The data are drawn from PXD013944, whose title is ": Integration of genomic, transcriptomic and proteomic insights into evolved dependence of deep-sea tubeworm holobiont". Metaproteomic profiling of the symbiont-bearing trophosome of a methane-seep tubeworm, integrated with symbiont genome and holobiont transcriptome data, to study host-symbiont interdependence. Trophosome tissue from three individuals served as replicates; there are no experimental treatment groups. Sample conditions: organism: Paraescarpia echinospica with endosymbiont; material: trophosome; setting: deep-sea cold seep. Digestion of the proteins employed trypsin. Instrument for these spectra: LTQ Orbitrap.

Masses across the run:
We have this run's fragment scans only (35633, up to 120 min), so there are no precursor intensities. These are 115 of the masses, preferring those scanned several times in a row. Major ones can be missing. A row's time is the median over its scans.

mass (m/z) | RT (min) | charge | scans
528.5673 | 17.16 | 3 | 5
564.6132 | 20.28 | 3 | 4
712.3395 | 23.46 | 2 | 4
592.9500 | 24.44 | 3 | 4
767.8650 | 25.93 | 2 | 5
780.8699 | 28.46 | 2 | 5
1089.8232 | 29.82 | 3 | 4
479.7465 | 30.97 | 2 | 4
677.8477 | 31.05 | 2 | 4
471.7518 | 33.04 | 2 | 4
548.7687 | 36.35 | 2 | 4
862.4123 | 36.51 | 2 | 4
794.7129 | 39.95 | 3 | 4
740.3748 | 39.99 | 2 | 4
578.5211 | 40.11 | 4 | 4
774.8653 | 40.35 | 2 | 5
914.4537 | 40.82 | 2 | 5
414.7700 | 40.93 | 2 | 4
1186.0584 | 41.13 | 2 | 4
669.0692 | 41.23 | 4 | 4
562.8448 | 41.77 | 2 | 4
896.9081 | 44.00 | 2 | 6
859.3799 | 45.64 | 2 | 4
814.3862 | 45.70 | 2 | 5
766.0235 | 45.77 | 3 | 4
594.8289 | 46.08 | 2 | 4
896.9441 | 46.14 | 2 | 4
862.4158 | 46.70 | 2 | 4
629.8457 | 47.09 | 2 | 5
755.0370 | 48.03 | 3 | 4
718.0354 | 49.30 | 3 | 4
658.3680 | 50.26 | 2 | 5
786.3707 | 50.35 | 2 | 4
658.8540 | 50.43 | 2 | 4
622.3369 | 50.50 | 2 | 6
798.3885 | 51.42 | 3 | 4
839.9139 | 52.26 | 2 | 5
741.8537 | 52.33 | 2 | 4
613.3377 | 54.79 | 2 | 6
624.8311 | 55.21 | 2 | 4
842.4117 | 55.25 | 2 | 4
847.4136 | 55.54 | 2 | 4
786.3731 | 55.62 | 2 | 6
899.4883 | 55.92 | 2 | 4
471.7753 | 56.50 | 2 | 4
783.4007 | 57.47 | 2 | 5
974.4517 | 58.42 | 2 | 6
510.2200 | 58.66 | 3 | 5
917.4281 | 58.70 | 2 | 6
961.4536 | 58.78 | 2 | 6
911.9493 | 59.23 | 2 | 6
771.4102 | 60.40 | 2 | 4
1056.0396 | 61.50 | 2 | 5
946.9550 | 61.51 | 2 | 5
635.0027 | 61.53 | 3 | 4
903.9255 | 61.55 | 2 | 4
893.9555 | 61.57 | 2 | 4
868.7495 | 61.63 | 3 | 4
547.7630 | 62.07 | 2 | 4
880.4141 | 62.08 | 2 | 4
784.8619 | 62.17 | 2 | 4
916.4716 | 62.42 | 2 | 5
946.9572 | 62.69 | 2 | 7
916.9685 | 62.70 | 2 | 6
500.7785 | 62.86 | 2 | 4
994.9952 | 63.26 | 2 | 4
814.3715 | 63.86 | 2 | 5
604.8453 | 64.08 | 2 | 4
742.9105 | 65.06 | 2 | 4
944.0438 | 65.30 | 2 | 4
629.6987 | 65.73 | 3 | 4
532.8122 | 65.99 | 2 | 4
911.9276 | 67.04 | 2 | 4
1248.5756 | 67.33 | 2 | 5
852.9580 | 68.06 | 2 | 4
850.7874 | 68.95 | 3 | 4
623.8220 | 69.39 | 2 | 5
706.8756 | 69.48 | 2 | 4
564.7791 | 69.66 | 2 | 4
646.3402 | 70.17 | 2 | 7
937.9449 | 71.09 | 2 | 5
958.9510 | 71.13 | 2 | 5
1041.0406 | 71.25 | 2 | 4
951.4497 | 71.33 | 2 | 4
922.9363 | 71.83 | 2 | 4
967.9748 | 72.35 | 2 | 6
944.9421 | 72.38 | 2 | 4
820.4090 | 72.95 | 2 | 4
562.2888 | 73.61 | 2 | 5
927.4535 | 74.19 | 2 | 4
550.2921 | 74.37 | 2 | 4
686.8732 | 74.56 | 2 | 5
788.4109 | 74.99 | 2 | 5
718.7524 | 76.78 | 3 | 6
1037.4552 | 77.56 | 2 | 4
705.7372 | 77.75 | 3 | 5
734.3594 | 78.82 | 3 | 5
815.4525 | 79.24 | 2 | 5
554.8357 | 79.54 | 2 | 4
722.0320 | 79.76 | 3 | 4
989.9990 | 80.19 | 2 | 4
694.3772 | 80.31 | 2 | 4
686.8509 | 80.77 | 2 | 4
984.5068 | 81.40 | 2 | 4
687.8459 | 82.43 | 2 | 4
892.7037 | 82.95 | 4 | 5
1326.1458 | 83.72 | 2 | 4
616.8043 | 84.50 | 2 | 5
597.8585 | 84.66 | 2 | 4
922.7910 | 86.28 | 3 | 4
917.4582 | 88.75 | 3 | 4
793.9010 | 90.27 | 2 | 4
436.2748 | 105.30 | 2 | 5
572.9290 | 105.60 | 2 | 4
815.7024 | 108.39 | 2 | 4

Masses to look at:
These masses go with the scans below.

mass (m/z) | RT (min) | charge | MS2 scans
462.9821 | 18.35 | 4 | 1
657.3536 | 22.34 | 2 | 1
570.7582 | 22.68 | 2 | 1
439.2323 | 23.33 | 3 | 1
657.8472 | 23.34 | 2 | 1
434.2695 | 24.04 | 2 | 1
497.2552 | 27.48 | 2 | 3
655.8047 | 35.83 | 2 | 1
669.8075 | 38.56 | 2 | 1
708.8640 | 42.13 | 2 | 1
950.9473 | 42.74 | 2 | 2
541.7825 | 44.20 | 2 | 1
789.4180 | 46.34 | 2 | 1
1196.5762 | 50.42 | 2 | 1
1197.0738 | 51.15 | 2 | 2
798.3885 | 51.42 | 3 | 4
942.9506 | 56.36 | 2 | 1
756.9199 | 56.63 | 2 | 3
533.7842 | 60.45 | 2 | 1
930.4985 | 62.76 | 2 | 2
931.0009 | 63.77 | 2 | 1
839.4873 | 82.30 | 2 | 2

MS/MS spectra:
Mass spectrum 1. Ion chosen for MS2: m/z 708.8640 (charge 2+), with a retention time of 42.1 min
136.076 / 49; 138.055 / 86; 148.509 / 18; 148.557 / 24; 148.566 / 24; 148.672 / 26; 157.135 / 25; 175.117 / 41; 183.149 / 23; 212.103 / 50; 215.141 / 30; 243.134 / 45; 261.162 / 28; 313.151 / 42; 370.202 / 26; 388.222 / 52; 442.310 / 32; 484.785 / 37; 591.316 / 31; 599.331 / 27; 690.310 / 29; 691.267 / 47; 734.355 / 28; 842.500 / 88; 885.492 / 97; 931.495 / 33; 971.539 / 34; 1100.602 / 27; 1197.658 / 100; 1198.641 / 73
Assignments:
* 175.117 = y(1) +R
* 1100.602 = y(9)
* 1197.658 = y(10) +P
* 599.331 = y(10) 2+
* 484.785 = y(8)-H2O 2+
Call: AM[+15.9949]PNTPQQMLLR as its M+1 isotope (0.75)

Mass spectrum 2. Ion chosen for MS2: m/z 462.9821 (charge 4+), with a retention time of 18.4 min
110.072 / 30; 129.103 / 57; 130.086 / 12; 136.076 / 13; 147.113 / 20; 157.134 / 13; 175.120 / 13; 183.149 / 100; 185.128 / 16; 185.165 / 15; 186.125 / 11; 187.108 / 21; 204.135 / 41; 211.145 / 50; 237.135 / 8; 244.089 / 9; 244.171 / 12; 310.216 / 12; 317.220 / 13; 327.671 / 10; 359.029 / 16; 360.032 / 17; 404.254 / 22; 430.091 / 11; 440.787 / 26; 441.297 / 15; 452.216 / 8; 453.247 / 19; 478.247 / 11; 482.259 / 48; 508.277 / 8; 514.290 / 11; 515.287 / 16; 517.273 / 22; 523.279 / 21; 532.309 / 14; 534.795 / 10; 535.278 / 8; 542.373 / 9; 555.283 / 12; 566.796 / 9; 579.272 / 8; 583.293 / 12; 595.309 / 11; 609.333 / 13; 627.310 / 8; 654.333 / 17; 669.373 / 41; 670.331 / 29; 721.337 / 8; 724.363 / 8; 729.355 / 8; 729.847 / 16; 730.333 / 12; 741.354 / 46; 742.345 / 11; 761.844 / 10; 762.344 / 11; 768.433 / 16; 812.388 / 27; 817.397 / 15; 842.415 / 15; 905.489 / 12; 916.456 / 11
Assignments:
* 147.113 = y(1) +K
* 204.135 = y(2) +G
* 317.220 = y(3) +L
* 404.254 = y(4) +S
* 532.309 = y(5) +Q
* 669.373 = y(6) +H
* 768.433 = y(7) +V
* 905.489 = y(8) +H
* 453.247 = y(8) 2+
* 555.283 = y(10) 2+ +GM[+15.9949]
* 627.310 = y(12) 2+ +GS
* 211.145 = b(2) +PI
* 310.216 = b(3) +V
* 482.259 = b(5) +GD
* 129.103 = y(1)-H2O
* 130.086 = y(1)-NH3
* 186.125 = y(2)-H2O
* 187.108 = y(2)-NH3
* 514.290 = y(5)-H2O
* 515.287 = y(5)-NH3
* 523.279 = y(10)-CH4SO 2+
* 595.309 = y(12)-CH4SO 2+
* 761.844 = y(15)-NH3 2+
* 579.272 = b(6)-NH3
* 183.149 = a(2)
* 237.135 = int. HV
* 110.072 = immonium H
* 762.344 = y(15)-NH3 2+ iso1
Call: PIVGDNGSGM[+15.9949]HVHQSLGK (0.99)

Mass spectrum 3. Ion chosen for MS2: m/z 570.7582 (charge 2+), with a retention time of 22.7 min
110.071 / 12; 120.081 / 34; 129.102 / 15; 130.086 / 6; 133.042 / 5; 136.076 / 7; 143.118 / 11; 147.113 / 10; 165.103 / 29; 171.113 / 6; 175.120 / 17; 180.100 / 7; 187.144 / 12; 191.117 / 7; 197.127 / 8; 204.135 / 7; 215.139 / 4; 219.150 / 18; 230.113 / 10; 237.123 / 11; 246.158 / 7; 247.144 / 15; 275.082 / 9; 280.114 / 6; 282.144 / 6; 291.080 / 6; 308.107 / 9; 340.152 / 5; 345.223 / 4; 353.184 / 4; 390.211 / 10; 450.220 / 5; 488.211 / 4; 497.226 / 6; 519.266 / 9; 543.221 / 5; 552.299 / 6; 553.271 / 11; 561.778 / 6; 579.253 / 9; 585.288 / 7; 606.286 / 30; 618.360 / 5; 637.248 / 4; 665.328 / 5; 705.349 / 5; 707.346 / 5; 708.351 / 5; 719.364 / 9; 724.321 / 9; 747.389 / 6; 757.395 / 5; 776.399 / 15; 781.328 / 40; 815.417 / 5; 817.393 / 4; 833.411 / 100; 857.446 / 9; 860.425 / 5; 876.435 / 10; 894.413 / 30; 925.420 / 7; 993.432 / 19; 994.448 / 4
Assignments:
* 175.120 = y(1) +R
* 390.211 = y(3) +NT
* 606.286 = y(5) +SE
* 719.364 = y(6) +L
* 776.399 = y(7) +G
* 833.411 = y(8) +G
* 993.432 = y(9) +C[+57.0215]
* 497.226 = y(9) 2+
* 308.107 = b(2) +FC[+57.0215]
* 488.211 = y(9)-H2O 2+
* 280.114 = a(2)
* 275.082 = int. C[+57.0215]GG
* 120.081 = immonium F
* 133.042 = immonium C(cam)
Call: FC[+57.0215]GGLSENTR (0.99)

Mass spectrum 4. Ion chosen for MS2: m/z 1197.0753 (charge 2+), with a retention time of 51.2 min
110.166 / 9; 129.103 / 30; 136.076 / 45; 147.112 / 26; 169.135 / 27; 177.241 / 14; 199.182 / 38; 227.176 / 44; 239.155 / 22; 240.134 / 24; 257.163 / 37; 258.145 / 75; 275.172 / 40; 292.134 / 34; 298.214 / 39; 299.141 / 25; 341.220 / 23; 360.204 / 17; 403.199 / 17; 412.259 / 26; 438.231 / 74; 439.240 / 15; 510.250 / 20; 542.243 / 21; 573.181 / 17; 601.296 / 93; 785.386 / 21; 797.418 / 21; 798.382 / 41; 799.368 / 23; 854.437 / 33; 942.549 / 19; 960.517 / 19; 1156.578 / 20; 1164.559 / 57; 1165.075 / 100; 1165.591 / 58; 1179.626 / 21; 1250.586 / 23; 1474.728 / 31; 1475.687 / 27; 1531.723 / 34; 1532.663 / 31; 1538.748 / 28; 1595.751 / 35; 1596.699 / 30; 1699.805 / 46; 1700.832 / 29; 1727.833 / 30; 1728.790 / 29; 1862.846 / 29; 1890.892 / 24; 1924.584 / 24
Assignments:
* 147.112 = y(1) +K
* 275.172 = y(2) +Q
* 438.231 = y(3) +Y
* 601.296 = y(4) +Y
* 797.418 = y(6) +PV
* 854.437 = y(7) +G
* 227.176 = b(2) +II
* 298.214 = b(3) +A
* 1250.586 = b(10)
* 1595.751 = b(13) +C[+57.0215]QG
* 129.103 = y(1)-H2O
* 257.163 = y(2)-H2O
* 258.145 = y(2)-NH3
* 1531.723 = b(13)-CH4SO
* 1727.833 = b(15)-CH4SO
* 1890.892 = b(16)-CH4SO
* 199.182 = a(2)
* 1164.559 = prec-CH4SO 2+
* 136.076 = immonium Y
Call: IIAYM[+15.9949]IERDEC[+57.0215]QGPVYYQK as its M+1 isotope (0.90); or IIAYM[+15.9949]IERDEC[+57.0215]Q[+0.9840]GPVYYQK (0.10)

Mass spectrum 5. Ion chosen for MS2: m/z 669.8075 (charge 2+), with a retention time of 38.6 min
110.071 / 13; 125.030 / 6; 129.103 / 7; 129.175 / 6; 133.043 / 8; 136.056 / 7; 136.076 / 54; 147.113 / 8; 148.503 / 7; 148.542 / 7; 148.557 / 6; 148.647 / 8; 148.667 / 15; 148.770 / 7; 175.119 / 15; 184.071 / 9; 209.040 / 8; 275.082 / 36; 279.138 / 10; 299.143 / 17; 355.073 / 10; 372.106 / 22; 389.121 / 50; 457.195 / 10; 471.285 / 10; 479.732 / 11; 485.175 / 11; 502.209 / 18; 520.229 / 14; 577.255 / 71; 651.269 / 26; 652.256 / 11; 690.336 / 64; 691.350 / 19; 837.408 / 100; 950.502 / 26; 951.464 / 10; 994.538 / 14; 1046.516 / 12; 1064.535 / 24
Assignments:
* 175.119 = y(1) +R
* 520.229 = y(4) +ANC[+57.0215]
* 577.255 = y(5) +G
* 690.336 = y(6) +I
* 837.408 = y(7) +F
* 950.502 = y(8) +L
* 1064.535 = y(9) +N
* 275.082 = b(2) +C[+57.0215]N
* 389.121 = b(3) +N
* 502.209 = b(4) +L
* 485.175 = b(4)-NH3
* 133.043 = a(1)
Call: C[+57.0215]NNLFIGANC[+57.0215]R (0.99)

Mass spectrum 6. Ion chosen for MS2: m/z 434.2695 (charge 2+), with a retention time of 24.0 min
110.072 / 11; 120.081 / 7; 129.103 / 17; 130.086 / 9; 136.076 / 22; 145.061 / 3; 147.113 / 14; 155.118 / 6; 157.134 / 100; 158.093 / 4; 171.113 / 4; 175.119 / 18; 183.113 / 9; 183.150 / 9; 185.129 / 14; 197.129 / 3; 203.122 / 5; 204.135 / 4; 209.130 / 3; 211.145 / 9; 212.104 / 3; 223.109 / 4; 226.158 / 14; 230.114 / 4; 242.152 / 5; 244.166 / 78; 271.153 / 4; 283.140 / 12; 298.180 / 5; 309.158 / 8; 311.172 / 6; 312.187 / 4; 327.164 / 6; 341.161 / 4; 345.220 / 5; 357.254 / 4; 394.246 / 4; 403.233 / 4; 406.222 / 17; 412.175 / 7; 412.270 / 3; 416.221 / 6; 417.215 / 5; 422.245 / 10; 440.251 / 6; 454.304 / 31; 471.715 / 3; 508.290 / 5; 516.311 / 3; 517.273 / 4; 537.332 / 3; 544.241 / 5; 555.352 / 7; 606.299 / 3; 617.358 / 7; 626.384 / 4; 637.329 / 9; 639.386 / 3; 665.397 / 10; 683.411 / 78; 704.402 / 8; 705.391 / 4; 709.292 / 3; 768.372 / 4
Assignments:
* 147.113 = y(1) +K
* 244.166 = y(2) +P
* 357.254 = y(3) +L
* 454.304 = y(4) +P
* 555.352 = y(5) +T
* 626.384 = y(6) +A
* 683.411 = y(7) +G
* 185.129 = b(2) +AI
* 242.152 = b(3) +G
* 129.103 = y(1)-H2O
* 130.086 = y(1)-NH3
* 226.158 = y(2)-H2O
* 665.397 = y(7)-H2O
* 157.134 = a(2)
* 171.113 = int. IG
* 183.150 = int. PL-CO
* 211.145 = int. PL
* 212.104 = int. GAT-H2O
* 230.114 = int. GAT
Call: AIGATPLPK (0.99)

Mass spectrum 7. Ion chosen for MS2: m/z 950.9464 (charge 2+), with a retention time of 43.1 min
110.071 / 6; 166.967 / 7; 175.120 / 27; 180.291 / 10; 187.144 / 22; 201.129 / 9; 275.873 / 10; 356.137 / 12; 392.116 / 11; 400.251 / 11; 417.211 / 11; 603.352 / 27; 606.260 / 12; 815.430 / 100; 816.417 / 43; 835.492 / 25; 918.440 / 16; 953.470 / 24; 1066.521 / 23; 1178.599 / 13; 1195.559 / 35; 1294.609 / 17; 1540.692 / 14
Assignments:
* 175.120 = y(1) +R
* 603.352 = y(5)
* 815.430 = y(7) +PD
* 1066.521 = y(9) +NH
* 1195.559 = y(10) +E
* 187.144 = a(2)
* 392.116 = int. M[+15.9949]DE
* 110.071 = immonium H
Call: TLM[+15.9949]DEVENHPDEISVR as its M+1 isotope (0.90)

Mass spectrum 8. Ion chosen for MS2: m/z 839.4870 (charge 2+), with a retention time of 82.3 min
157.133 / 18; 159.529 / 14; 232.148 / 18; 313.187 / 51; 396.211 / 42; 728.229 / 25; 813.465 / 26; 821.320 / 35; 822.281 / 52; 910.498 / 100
Assignments:
* 910.498 = y(9)
* 313.187 = b(3) +ALQ
* 157.133 = a(2)
Call: ALQILDLPPGVDNAIK as its M+1 isotope (0.60)

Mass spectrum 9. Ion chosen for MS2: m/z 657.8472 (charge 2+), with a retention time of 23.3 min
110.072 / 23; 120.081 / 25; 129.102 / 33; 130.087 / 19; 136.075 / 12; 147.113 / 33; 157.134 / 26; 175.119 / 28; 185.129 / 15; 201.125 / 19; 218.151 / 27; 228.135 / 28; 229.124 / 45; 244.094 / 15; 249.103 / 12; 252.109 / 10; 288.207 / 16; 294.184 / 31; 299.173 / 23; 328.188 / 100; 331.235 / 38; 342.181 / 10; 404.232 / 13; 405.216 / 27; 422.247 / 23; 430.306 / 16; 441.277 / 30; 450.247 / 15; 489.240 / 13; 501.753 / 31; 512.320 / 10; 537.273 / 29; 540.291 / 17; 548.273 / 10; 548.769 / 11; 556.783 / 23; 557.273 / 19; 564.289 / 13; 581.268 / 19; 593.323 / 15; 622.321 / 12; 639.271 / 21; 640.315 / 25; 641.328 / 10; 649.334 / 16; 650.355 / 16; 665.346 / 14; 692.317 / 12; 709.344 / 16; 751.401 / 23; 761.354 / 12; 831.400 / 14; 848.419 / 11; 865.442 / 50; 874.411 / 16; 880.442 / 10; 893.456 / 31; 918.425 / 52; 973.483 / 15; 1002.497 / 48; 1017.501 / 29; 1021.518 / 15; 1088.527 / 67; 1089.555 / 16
Assignments:
* 147.113 = y(1) +K
* 294.184 = y(2) +F
* 422.247 = y(3) +Q
* 537.273 = y(4) +D
* 650.355 = y(5) +I
* 751.401 = y(6) +T
* 865.442 = y(7) +N
* 1002.497 = y(8) +H
* 501.753 = y(8) 2+
* 622.321 = y(10) 2+ +LQ
* 185.129 = b(2) +AL
* 450.247 = b(4) +QH
* 564.289 = b(5) +N
* 665.346 = b(6) +T
* 893.456 = b(8) +ID
* 1021.518 = b(9) +Q
* 129.102 = y(1)-H2O
* 130.087 = y(1)-NH3
* 404.232 = y(3)-H2O
* 405.216 = y(3)-NH3
* 848.419 = y(7)-NH3
* 556.783 = y(9)-H2O 2+
* 557.273 = y(9)-NH3 2+
* 157.134 = a(2)
* 649.334 = prec-NH3 2+
* 110.072 = immonium H
* 120.081 = immonium F
Call: ALQHNTIDQFK (0.99)
Likely also present: VQAVSNELNGER (2+), giving y(1) 175.119, b(2) 228.135, b(3) 299.173, y(7) 831.400, y(8) 918.425, y(9) 1017.501

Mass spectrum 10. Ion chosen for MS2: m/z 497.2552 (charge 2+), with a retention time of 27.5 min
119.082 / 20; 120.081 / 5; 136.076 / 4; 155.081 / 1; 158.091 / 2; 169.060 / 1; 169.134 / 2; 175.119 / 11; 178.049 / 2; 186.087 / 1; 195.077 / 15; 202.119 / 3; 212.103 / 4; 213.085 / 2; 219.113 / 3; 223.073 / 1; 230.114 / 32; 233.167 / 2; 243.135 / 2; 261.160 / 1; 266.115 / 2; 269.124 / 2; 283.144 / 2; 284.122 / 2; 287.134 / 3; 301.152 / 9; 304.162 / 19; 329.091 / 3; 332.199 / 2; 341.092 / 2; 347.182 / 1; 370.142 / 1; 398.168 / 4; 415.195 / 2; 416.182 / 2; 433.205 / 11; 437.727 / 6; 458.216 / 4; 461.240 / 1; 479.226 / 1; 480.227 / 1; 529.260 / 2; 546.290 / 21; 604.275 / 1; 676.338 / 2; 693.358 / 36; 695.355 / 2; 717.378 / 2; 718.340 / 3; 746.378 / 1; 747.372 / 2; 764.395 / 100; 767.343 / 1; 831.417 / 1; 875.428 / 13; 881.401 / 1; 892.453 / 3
Assignments:
* 175.119 = y(1) +R
* 304.162 = y(2) +E
* 433.205 = y(3) +E
* 546.290 = y(4) +L
* 693.358 = y(5) +F
* 347.182 = y(5) 2+
* 764.395 = y(6) +A
* 892.453 = y(7) +Q
* 230.114 = b(2) +TQ
* 301.152 = b(3) +A
* 158.091 = y(1)-NH3
* 287.134 = y(2)-NH3
* 415.195 = y(3)-H2O
* 416.182 = y(3)-NH3
* 529.260 = y(4)-NH3
* 676.338 = y(5)-NH3
* 746.378 = y(6)-H2O
* 747.372 = y(6)-NH3
* 875.428 = y(7)-NH3
* 437.727 = y(7)-H2O 2+
* 212.103 = b(2)-H2O
* 213.085 = b(2)-NH3
* 283.144 = b(3)-H2O
* 284.122 = b(3)-NH3
* 202.119 = a(2)
* 219.113 = int. AF
* 233.167 = int. FL-CO
* 243.135 = int. LE
* 261.160 = int. FL
* 332.199 = int. AFL
* 461.240 = int. AFLE
* 120.081 = immonium F
Call: TQAFLEER (0.99)

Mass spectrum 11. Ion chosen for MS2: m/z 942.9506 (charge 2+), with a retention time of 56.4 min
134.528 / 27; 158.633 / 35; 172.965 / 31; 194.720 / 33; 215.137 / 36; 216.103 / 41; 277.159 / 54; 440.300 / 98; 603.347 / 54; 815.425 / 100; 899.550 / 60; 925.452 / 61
Assignments:
* 603.347 = y(5)
* 815.425 = y(7) +PD
* 215.137 = b(2) +TL
Call: TLMDEVENHPDEISVR as its M+1 isotope (0.60)

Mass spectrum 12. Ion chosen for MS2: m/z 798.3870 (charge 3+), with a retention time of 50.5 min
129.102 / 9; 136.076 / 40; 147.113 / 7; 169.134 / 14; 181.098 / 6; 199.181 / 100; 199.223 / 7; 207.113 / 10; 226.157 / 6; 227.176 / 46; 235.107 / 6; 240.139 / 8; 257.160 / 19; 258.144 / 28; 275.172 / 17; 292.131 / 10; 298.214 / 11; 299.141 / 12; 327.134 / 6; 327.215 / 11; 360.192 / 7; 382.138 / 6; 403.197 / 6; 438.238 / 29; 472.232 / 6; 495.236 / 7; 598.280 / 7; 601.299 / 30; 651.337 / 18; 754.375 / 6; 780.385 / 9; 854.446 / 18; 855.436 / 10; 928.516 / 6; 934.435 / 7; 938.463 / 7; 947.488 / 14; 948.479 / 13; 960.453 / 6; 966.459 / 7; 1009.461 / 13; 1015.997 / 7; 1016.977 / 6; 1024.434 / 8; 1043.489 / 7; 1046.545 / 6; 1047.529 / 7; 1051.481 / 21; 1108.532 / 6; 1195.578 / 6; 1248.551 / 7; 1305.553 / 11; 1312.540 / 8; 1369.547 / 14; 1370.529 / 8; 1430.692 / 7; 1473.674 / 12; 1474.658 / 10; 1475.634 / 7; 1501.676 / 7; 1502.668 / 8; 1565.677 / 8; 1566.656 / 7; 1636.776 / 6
Assignments:
* 147.113 = y(1) +K
* 275.172 = y(2) +Q
* 438.238 = y(3) +Y
* 601.299 = y(4) +Y
* 854.446 = y(7) +GPV
* 227.176 = b(2) +II
* 298.214 = b(3) +A
* 129.102 = y(1)-H2O
* 257.160 = y(2)-H2O
* 258.144 = y(2)-NH3
* 780.385 = y(6)-NH3
* 199.181 = a(2)
* 207.113 = int. AY-CO
* 235.107 = int. AY
* 292.131 = int. YQ
* 299.141 = int. YY-CO
* 327.134 = int. YY
* 360.192 = int. PVY
* 136.076 = immonium Y
Call: IIAYM[+15.9949]IERDEC[+57.0215]QGPVYYQK as its M+1 isotope (0.90)

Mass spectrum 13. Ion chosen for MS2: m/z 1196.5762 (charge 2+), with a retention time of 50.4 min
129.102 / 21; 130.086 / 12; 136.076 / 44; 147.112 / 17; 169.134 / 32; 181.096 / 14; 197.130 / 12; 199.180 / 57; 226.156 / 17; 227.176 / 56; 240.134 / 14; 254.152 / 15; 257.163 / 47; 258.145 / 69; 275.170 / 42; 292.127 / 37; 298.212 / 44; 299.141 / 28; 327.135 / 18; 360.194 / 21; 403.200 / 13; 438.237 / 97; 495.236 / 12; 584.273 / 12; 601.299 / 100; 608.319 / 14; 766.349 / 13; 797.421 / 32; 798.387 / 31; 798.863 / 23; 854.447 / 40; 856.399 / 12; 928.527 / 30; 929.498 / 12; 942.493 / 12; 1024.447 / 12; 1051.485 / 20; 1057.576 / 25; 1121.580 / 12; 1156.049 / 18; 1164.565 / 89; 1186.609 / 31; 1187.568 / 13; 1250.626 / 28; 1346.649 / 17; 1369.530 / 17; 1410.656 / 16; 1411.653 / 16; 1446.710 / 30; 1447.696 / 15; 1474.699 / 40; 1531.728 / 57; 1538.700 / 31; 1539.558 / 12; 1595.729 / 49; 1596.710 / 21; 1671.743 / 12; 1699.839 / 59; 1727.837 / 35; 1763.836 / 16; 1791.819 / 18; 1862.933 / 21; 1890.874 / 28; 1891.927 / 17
Assignments:
* 147.112 = y(1) +K
* 275.170 = y(2) +Q
* 438.237 = y(3) +Y
* 601.299 = y(4) +Y
* 797.421 = y(6) +PV
* 854.447 = y(7) +G
* 1671.743 = y(13)
* 227.176 = b(2) +II
* 298.212 = b(3) +A
* 608.319 = b(5) +YM[+15.9949]
* 1121.580 = b(9)
* 1250.626 = b(10) +E
* 1410.656 = b(11) +C[+57.0215]
* 1538.700 = b(12) +Q
* 1595.729 = b(13) +G
* 1791.819 = b(15) +PV
* 129.102 = y(1)-H2O
* 130.086 = y(1)-NH3
* 257.163 = y(2)-H2O
* 258.145 = y(2)-NH3
* 584.273 = y(4)-NH3
* 1057.576 = b(9)-CH4SO
* 1186.609 = b(10)-CH4SO
* 1346.649 = b(11)-CH4SO
* 1474.699 = b(12)-CH4SO
* 1531.728 = b(13)-CH4SO
* 1727.837 = b(15)-CH4SO
* 199.180 = a(2)
* 1187.568 = prec-H2O 2+
* 169.134 = int. PV-CO
* 197.130 = int. PV
* 254.152 = int. GPV
* 299.141 = int. YY-CO
* 327.135 = int. YY
* 360.194 = int. PVY
* 136.076 = immonium Y
* 1411.653 = b(11) iso1
Call: IIAYM[+15.9949]IERDEC[+57.0215]QGPVYYQK (0.99)

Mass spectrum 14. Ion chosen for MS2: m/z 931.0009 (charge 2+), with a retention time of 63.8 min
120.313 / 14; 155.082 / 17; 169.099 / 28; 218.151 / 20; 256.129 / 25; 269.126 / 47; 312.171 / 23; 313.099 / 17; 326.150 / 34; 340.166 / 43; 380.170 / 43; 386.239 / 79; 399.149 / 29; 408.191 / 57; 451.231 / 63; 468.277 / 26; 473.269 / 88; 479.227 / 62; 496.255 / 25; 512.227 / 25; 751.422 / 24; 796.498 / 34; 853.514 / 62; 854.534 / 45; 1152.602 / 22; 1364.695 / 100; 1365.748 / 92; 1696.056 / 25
Assignments:
* 218.151 = y(2) +AK
* 386.239 = y(4) +PA
* 473.269 = y(5) +S
* 796.498 = y(8) +PLI
* 853.514 = y(9) +G
* 496.255 = b(6)
* 408.191 = b(5)-NH3
* 479.227 = b(6)-NH3
* 256.129 = int. SPA
* 269.126 = int. PGN
* 399.149 = int. PDAD
Call: VGPGNAPDADLGPLISPAAK as its M+1 isotope (0.90)

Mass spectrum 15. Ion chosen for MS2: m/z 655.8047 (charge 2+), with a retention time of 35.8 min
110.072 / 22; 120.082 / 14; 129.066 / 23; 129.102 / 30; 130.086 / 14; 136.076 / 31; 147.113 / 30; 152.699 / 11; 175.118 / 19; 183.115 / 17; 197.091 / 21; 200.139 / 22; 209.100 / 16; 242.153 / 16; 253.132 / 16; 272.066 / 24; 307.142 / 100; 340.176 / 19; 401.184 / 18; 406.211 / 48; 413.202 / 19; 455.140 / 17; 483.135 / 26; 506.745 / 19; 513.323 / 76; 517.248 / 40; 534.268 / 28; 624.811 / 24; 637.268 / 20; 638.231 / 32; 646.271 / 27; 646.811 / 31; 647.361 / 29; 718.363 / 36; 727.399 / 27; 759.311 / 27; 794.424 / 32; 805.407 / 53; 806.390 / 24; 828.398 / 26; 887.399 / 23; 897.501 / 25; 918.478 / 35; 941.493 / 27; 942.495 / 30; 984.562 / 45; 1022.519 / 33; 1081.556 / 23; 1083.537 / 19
Assignments:
* 147.113 = y(1) +K
* 307.142 = y(2) +C[+57.0215]
* 406.211 = y(3) +V
* 534.268 = y(4) +Q
* 647.361 = y(5) +L
* 794.424 = y(6) +F
* 1022.519 = y(8) +NN
* 129.102 = y(1)-H2O
* 130.086 = y(1)-NH3
* 517.248 = y(4)-NH3
* 272.066 = b(2)-NH3
* 759.311 = b(6)-H2O
* 887.399 = b(7)-H2O
* 120.082 = immonium F
Call: QC[+57.0215]NNFLQVC[+57.0215]K (0.99)

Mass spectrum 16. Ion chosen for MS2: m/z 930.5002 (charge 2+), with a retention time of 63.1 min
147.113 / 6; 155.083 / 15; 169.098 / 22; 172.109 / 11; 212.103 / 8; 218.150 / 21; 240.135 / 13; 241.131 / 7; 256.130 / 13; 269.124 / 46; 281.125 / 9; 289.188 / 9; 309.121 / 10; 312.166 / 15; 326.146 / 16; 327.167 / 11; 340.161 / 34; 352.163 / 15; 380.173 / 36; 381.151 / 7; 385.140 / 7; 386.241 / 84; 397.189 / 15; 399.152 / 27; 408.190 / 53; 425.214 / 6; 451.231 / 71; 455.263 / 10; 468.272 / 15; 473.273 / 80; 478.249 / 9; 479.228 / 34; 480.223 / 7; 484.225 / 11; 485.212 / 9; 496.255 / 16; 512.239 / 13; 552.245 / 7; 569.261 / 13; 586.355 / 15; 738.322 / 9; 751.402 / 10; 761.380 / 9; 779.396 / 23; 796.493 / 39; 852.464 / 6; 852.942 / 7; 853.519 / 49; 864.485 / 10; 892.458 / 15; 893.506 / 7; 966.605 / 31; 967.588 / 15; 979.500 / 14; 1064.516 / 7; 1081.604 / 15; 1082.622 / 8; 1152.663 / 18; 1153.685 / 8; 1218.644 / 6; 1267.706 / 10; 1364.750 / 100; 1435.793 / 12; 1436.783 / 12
Assignments:
* 147.113 = y(1) +K
* 218.150 = y(2) +A
* 289.188 = y(3) +A
* 386.241 = y(4) +P
* 473.273 = y(5) +S
* 586.355 = y(6) +I
* 796.493 = y(8) +PL
* 853.519 = y(9) +G
* 966.605 = y(10) +L
* 1152.663 = y(12) +AD
* 1267.706 = y(13) +D
* 1364.750 = y(14) +P
* 1435.793 = y(15) +A
* 852.464 = y(18) 2+ +PGN
* 425.214 = b(5)
* 496.255 = b(6) +A
* 1064.516 = b(12)
* 455.263 = y(5)-H2O
* 408.190 = b(5)-NH3
* 478.249 = b(6)-H2O
* 479.228 = b(6)-NH3
* 155.083 = int. GP
* 169.098 = int. AP
* 212.103 = int. GPG
* 240.135 = int. PAA
* 256.130 = int. SPA
* 269.124 = int. PGN
* 326.146 = int. GPGN
* 327.167 = int. SPAA
* 340.161 = int. PGNA
* 399.152 = int. PDAD
* 512.239 = int. PDADL
* 552.245 = int. PGNAPD
* 569.261 = int. PDADLG
Call: VGPGNAPDADLGPLISPAAK (0.99)

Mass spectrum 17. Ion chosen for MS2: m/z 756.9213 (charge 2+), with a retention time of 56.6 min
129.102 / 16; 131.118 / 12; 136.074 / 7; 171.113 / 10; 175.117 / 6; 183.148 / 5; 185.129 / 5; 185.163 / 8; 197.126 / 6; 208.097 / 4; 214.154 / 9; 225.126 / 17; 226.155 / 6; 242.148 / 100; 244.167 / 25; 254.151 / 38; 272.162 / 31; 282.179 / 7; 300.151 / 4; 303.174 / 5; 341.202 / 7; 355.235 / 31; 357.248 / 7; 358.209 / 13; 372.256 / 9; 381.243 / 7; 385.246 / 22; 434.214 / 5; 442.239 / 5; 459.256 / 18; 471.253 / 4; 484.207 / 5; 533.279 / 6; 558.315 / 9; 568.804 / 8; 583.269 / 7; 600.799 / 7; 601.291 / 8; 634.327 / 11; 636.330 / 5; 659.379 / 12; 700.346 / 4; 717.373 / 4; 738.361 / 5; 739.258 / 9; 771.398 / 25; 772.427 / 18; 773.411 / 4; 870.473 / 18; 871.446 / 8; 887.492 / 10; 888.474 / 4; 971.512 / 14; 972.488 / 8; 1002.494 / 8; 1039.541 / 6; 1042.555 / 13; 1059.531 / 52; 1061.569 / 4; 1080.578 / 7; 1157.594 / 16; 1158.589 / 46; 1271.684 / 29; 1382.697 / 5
Assignments:
* 244.167 = y(2) +PK
* 358.209 = y(3) +N
* 459.256 = y(4) +T
* 558.315 = y(5) +V
* 659.379 = y(6) +T
* 887.492 = y(8) +DL
* 1002.494 = y(9) +D
* 1059.531 = y(10) +G
* 1158.589 = y(11) +V
* 1271.684 = y(12) +L
* 242.148 = b(2) +IQ
* 355.235 = b(3) +L
* 129.102 = y(1)-H2O
* 226.155 = y(2)-H2O
* 870.473 = y(8)-NH3
* 1382.697 = y(13)-NH3
* 225.126 = b(2)-NH3
* 214.154 = a(2)
Call: IQLVGDDLTVTNPK (0.90); or IQIVGDDLTVTNPK (0.05)

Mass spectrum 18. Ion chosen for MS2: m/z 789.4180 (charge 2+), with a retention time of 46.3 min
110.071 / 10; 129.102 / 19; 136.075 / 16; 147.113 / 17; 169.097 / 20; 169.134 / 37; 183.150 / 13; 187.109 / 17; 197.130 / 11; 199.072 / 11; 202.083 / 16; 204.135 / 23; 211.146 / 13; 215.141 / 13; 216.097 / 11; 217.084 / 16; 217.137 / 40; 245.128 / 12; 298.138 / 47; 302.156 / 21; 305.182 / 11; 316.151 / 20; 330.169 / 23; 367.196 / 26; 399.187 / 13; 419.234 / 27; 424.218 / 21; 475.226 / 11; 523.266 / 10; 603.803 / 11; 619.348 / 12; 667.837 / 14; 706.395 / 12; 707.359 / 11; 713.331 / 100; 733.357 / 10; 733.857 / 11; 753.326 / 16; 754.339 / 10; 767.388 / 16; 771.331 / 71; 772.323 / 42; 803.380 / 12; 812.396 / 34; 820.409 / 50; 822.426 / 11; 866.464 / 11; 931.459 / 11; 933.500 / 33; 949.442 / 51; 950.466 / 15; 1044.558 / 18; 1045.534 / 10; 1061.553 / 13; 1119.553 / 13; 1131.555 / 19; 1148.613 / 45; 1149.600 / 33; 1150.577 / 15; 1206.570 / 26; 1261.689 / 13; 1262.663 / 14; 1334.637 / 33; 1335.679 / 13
Assignments:
* 147.113 = y(1) +K
* 305.182 = y(3) +SA
* 619.348 = y(6) +SLN
* 820.409 = y(8) +NS
* 933.500 = y(9) +I
* 1061.553 = y(10) +Q
* 1148.613 = y(11) +S
* 1261.689 = y(12) +L
* 187.109 = b(2) +VS
* 316.151 = b(3) +E
* 1045.534 = b(10)
* 129.102 = y(1)-H2O
* 803.380 = y(8)-NH3
* 1131.555 = y(11)-NH3
* 169.097 = b(2)-H2O
* 298.138 = b(3)-H2O
* 330.169 = int. SEL
Call: VSELSQINSSLNSAK as its M+1 isotope (0.99)

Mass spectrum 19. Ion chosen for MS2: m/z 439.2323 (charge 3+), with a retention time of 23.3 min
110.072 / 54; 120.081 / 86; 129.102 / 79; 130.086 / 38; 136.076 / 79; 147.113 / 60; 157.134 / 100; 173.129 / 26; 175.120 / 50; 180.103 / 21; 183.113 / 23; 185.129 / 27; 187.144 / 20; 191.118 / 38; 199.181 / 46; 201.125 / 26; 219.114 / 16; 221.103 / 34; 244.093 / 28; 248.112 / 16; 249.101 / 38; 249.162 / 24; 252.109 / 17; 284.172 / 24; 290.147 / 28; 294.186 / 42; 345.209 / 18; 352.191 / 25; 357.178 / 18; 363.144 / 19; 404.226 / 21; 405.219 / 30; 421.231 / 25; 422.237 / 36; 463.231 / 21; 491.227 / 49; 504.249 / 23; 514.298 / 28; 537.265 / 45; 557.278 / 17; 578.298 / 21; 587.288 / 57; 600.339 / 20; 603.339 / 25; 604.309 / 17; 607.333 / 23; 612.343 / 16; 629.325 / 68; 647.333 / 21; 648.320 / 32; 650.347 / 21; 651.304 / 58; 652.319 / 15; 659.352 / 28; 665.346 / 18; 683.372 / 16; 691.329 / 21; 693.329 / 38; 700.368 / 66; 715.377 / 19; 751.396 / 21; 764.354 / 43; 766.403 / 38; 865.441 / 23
Assignments:
* 147.113 = y(1) +K
* 294.186 = y(2) +F
* 422.237 = y(3) +Q
* 537.265 = y(4) +D
* 650.347 = y(5) +I
* 751.396 = y(6) +T
* 865.441 = y(7) +N
* 185.129 = b(2) +AL
* 665.346 = b(6)
* 129.102 = y(1)-H2O
* 130.086 = y(1)-NH3
* 404.226 = y(3)-H2O
* 405.219 = y(3)-NH3
* 557.278 = y(9)-NH3 2+
* 647.333 = b(6)-H2O
* 648.320 = b(6)-NH3
* 157.134 = a(2)
* 357.178 = int. IDQ
* 110.072 = immonium H
* 120.081 = immonium F
Call: ALQHNTIDQFK as its M+1 isotope (0.99)

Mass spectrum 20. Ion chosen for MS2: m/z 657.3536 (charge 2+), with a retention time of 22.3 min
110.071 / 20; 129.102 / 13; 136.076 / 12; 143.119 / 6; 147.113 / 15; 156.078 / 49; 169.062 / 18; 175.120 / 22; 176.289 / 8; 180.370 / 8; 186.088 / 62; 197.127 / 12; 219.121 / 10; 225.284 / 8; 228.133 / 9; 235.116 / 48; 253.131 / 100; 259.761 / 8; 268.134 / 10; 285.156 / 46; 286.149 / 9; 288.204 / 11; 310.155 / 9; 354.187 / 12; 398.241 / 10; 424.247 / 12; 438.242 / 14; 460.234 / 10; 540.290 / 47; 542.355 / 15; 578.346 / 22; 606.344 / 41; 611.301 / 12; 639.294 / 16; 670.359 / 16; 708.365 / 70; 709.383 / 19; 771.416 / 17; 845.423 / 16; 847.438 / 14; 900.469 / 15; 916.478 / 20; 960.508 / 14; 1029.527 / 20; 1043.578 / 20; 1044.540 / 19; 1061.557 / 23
Assignments:
* 156.078 = y(1) +H
* 253.131 = y(2) +P
* 708.365 = y(7)
* 845.423 = y(8) +H
* 916.478 = y(9) +A
* 186.088 = b(2) +GQ
* 285.156 = b(3) +V
* 398.241 = b(4) +L
* 606.344 = b(6) +AH
* 847.438 = b(9) +PGS
* 960.508 = b(10) +I
* 1061.557 = b(11) +T
* 169.062 = b(2)-NH3
* 268.134 = b(3)-NH3
* 1043.578 = b(11)-H2O
* 1044.540 = b(11)-NH3
* 578.346 = a(6)
* 228.133 = int. QV
* 110.071 = immonium H
Call: GQVLAHPGSITPH (0.99)

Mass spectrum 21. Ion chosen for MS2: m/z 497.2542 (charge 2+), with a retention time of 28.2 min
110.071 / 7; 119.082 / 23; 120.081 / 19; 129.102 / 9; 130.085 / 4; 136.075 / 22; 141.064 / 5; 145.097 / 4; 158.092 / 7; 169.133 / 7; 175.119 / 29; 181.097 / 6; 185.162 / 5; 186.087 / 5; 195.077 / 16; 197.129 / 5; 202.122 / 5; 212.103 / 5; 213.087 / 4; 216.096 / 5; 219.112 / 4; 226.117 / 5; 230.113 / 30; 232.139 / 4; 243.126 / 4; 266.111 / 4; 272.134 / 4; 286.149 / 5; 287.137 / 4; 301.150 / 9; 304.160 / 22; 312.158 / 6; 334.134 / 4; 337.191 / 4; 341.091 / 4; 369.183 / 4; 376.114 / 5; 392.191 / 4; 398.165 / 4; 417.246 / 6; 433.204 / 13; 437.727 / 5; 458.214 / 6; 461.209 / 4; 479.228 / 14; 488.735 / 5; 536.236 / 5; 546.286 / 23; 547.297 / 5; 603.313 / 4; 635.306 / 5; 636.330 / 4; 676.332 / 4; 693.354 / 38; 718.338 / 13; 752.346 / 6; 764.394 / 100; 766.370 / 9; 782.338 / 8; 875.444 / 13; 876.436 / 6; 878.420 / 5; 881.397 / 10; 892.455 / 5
The same precursor as scan 10. Recurring here: that scan's b(3), y(1), y(2), y(3), y(4), y(5), y(6) and y(7).
Assignments:
* 175.119 = y(1) +R
* 304.160 = y(2) +E
* 433.204 = y(3) +E
* 546.286 = y(4) +L
* 693.354 = y(5) +F
* 764.394 = y(6) +A
* 892.455 = y(7) +Q
* 230.113 = b(2) +TQ
* 301.150 = b(3) +A
* 158.092 = y(1)-NH3
* 286.149 = y(2)-H2O
* 287.137 = y(2)-NH3
* 676.332 = y(5)-NH3
* 437.727 = y(7)-H2O 2+
* 212.103 = b(2)-H2O
* 213.087 = b(2)-NH3
* 488.735 = prec-NH3 2+
* 219.112 = int. AF
* 120.081 = immonium F
Call: TQAFLEER (0.99)

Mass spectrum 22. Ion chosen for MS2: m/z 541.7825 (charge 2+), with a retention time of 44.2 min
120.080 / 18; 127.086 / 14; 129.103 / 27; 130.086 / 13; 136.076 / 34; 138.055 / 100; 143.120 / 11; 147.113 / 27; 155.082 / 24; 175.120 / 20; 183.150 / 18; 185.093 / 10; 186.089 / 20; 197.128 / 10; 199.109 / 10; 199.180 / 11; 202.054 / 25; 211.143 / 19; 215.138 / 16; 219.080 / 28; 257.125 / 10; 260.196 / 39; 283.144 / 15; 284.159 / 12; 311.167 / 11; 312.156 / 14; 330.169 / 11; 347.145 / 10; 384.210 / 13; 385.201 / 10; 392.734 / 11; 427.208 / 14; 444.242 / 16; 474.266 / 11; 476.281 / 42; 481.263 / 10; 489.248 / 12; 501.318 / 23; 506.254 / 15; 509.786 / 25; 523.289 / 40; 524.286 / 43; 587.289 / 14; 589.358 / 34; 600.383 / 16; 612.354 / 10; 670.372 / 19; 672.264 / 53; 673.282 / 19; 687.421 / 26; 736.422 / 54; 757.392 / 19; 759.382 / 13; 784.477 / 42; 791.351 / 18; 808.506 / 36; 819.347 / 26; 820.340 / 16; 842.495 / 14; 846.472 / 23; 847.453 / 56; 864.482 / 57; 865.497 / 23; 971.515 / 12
Assignments:
* 147.113 = y(1) +K
* 260.196 = y(2) +L
* 589.358 = y(5) +LSE
* 736.422 = y(6) +F
* 864.482 = y(7) +Q
* 506.254 = y(8) 2+ +M[+15.9949]
* 219.080 = b(2) +AM[+15.9949]
* 347.145 = b(3) +Q
* 129.103 = y(1)-H2O
* 130.086 = y(1)-NH3
* 846.472 = y(7)-H2O
* 847.453 = y(7)-NH3
* 474.266 = y(8)-CH4SO 2+
* 155.082 = b(2)-CH4SO
* 509.786 = prec-CH4SO 2+
* 312.156 = int. LSE-H2O
* 330.169 = int. LSE
* 120.080 = immonium F
Call: AM[+15.9949]QFLSELK (0.99)

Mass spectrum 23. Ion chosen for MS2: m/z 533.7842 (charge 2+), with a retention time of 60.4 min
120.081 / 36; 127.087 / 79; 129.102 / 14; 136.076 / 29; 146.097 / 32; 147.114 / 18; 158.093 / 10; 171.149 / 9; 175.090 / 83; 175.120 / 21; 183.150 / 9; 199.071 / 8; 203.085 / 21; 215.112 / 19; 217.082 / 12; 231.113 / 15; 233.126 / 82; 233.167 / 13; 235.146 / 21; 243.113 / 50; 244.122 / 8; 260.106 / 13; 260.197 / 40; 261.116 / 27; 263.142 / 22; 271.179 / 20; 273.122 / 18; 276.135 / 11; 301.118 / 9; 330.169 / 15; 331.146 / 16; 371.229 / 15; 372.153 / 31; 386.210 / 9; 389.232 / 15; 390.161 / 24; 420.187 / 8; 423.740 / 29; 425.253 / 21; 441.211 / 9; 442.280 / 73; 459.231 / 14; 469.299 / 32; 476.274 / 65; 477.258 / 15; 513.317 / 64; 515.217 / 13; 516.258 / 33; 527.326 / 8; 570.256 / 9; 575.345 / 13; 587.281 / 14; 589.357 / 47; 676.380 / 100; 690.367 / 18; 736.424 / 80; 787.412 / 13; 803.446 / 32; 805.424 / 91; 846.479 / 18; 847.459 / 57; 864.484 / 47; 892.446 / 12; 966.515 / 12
Compared with scan 22, the neutral mass is about 16.00 Da lighter. Recurring here: scan 22's y(1), y(2), y(5), y(6) and y(7). Moved by the same mass: that scan's b(2) to 203.085, b(3) to 331.146.
Assignments:
* 147.114 = y(1) +K
* 260.197 = y(2) +L
* 476.274 = y(4) +SE
* 589.357 = y(5) +L
* 736.424 = y(6) +F
* 864.484 = y(7) +Q
* 203.085 = b(2) +AM
* 331.146 = b(3) +Q
* 129.102 = y(1)-H2O
* 371.229 = y(3)-H2O
* 846.479 = y(7)-H2O
* 847.459 = y(7)-NH3
* 423.740 = y(7)-H2O 2+
* 175.090 = a(2)
* 330.169 = int. LSE
* 120.081 = immonium F
Call: AMQFLSELK (0.99)

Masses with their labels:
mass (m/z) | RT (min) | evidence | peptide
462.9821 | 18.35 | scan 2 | PIVGDNGSGM[+15.9949]HVHQSLGK
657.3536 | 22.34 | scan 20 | GQVLAHPGSITPH
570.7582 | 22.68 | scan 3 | FC[+57.0215]GGLSENTR
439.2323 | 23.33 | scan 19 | ALQHNTIDQFK as its M+1 isotope
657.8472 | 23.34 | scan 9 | ALQHNTIDQFK
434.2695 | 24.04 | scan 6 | AIGATPLPK
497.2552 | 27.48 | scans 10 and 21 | TQAFLEER
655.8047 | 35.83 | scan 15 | QC[+57.0215]NNFLQVC[+57.0215]K
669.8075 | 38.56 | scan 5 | C[+57.0215]NNLFIGANC[+57.0215]R
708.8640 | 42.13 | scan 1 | AM[+15.9949]PNTPQQMLLR as its M+1 isotope (uncertain)
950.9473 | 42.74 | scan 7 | TLM[+15.9949]DEVENHPDEISVR as its M+1 isotope
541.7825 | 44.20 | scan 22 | AM[+15.9949]QFLSELK
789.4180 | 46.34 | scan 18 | VSELSQINSSLNSAK as its M+1 isotope
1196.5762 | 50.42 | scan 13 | IIAYM[+15.9949]IERDEC[+57.0215]QGPVYYQK
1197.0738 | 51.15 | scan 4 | IIAYM[+15.9949]IERDEC[+57.0215]QGPVYYQK as its M+1 isotope
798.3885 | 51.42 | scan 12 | IIAYM[+15.9949]IERDEC[+57.0215]QGPVYYQK as its M+1 isotope
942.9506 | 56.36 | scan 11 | TLMDEVENHPDEISVR as its M+1 isotope (uncertain)
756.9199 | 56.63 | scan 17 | IQLVGDDLTVTNPK
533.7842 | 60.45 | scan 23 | AMQFLSELK
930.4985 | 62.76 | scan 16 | VGPGNAPDADLGPLISPAAK
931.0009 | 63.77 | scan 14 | VGPGNAPDADLGPLISPAAK as its M+1 isotope
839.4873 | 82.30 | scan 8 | ALQILDLPPGVDNAIK as its M+1 isotope (uncertain)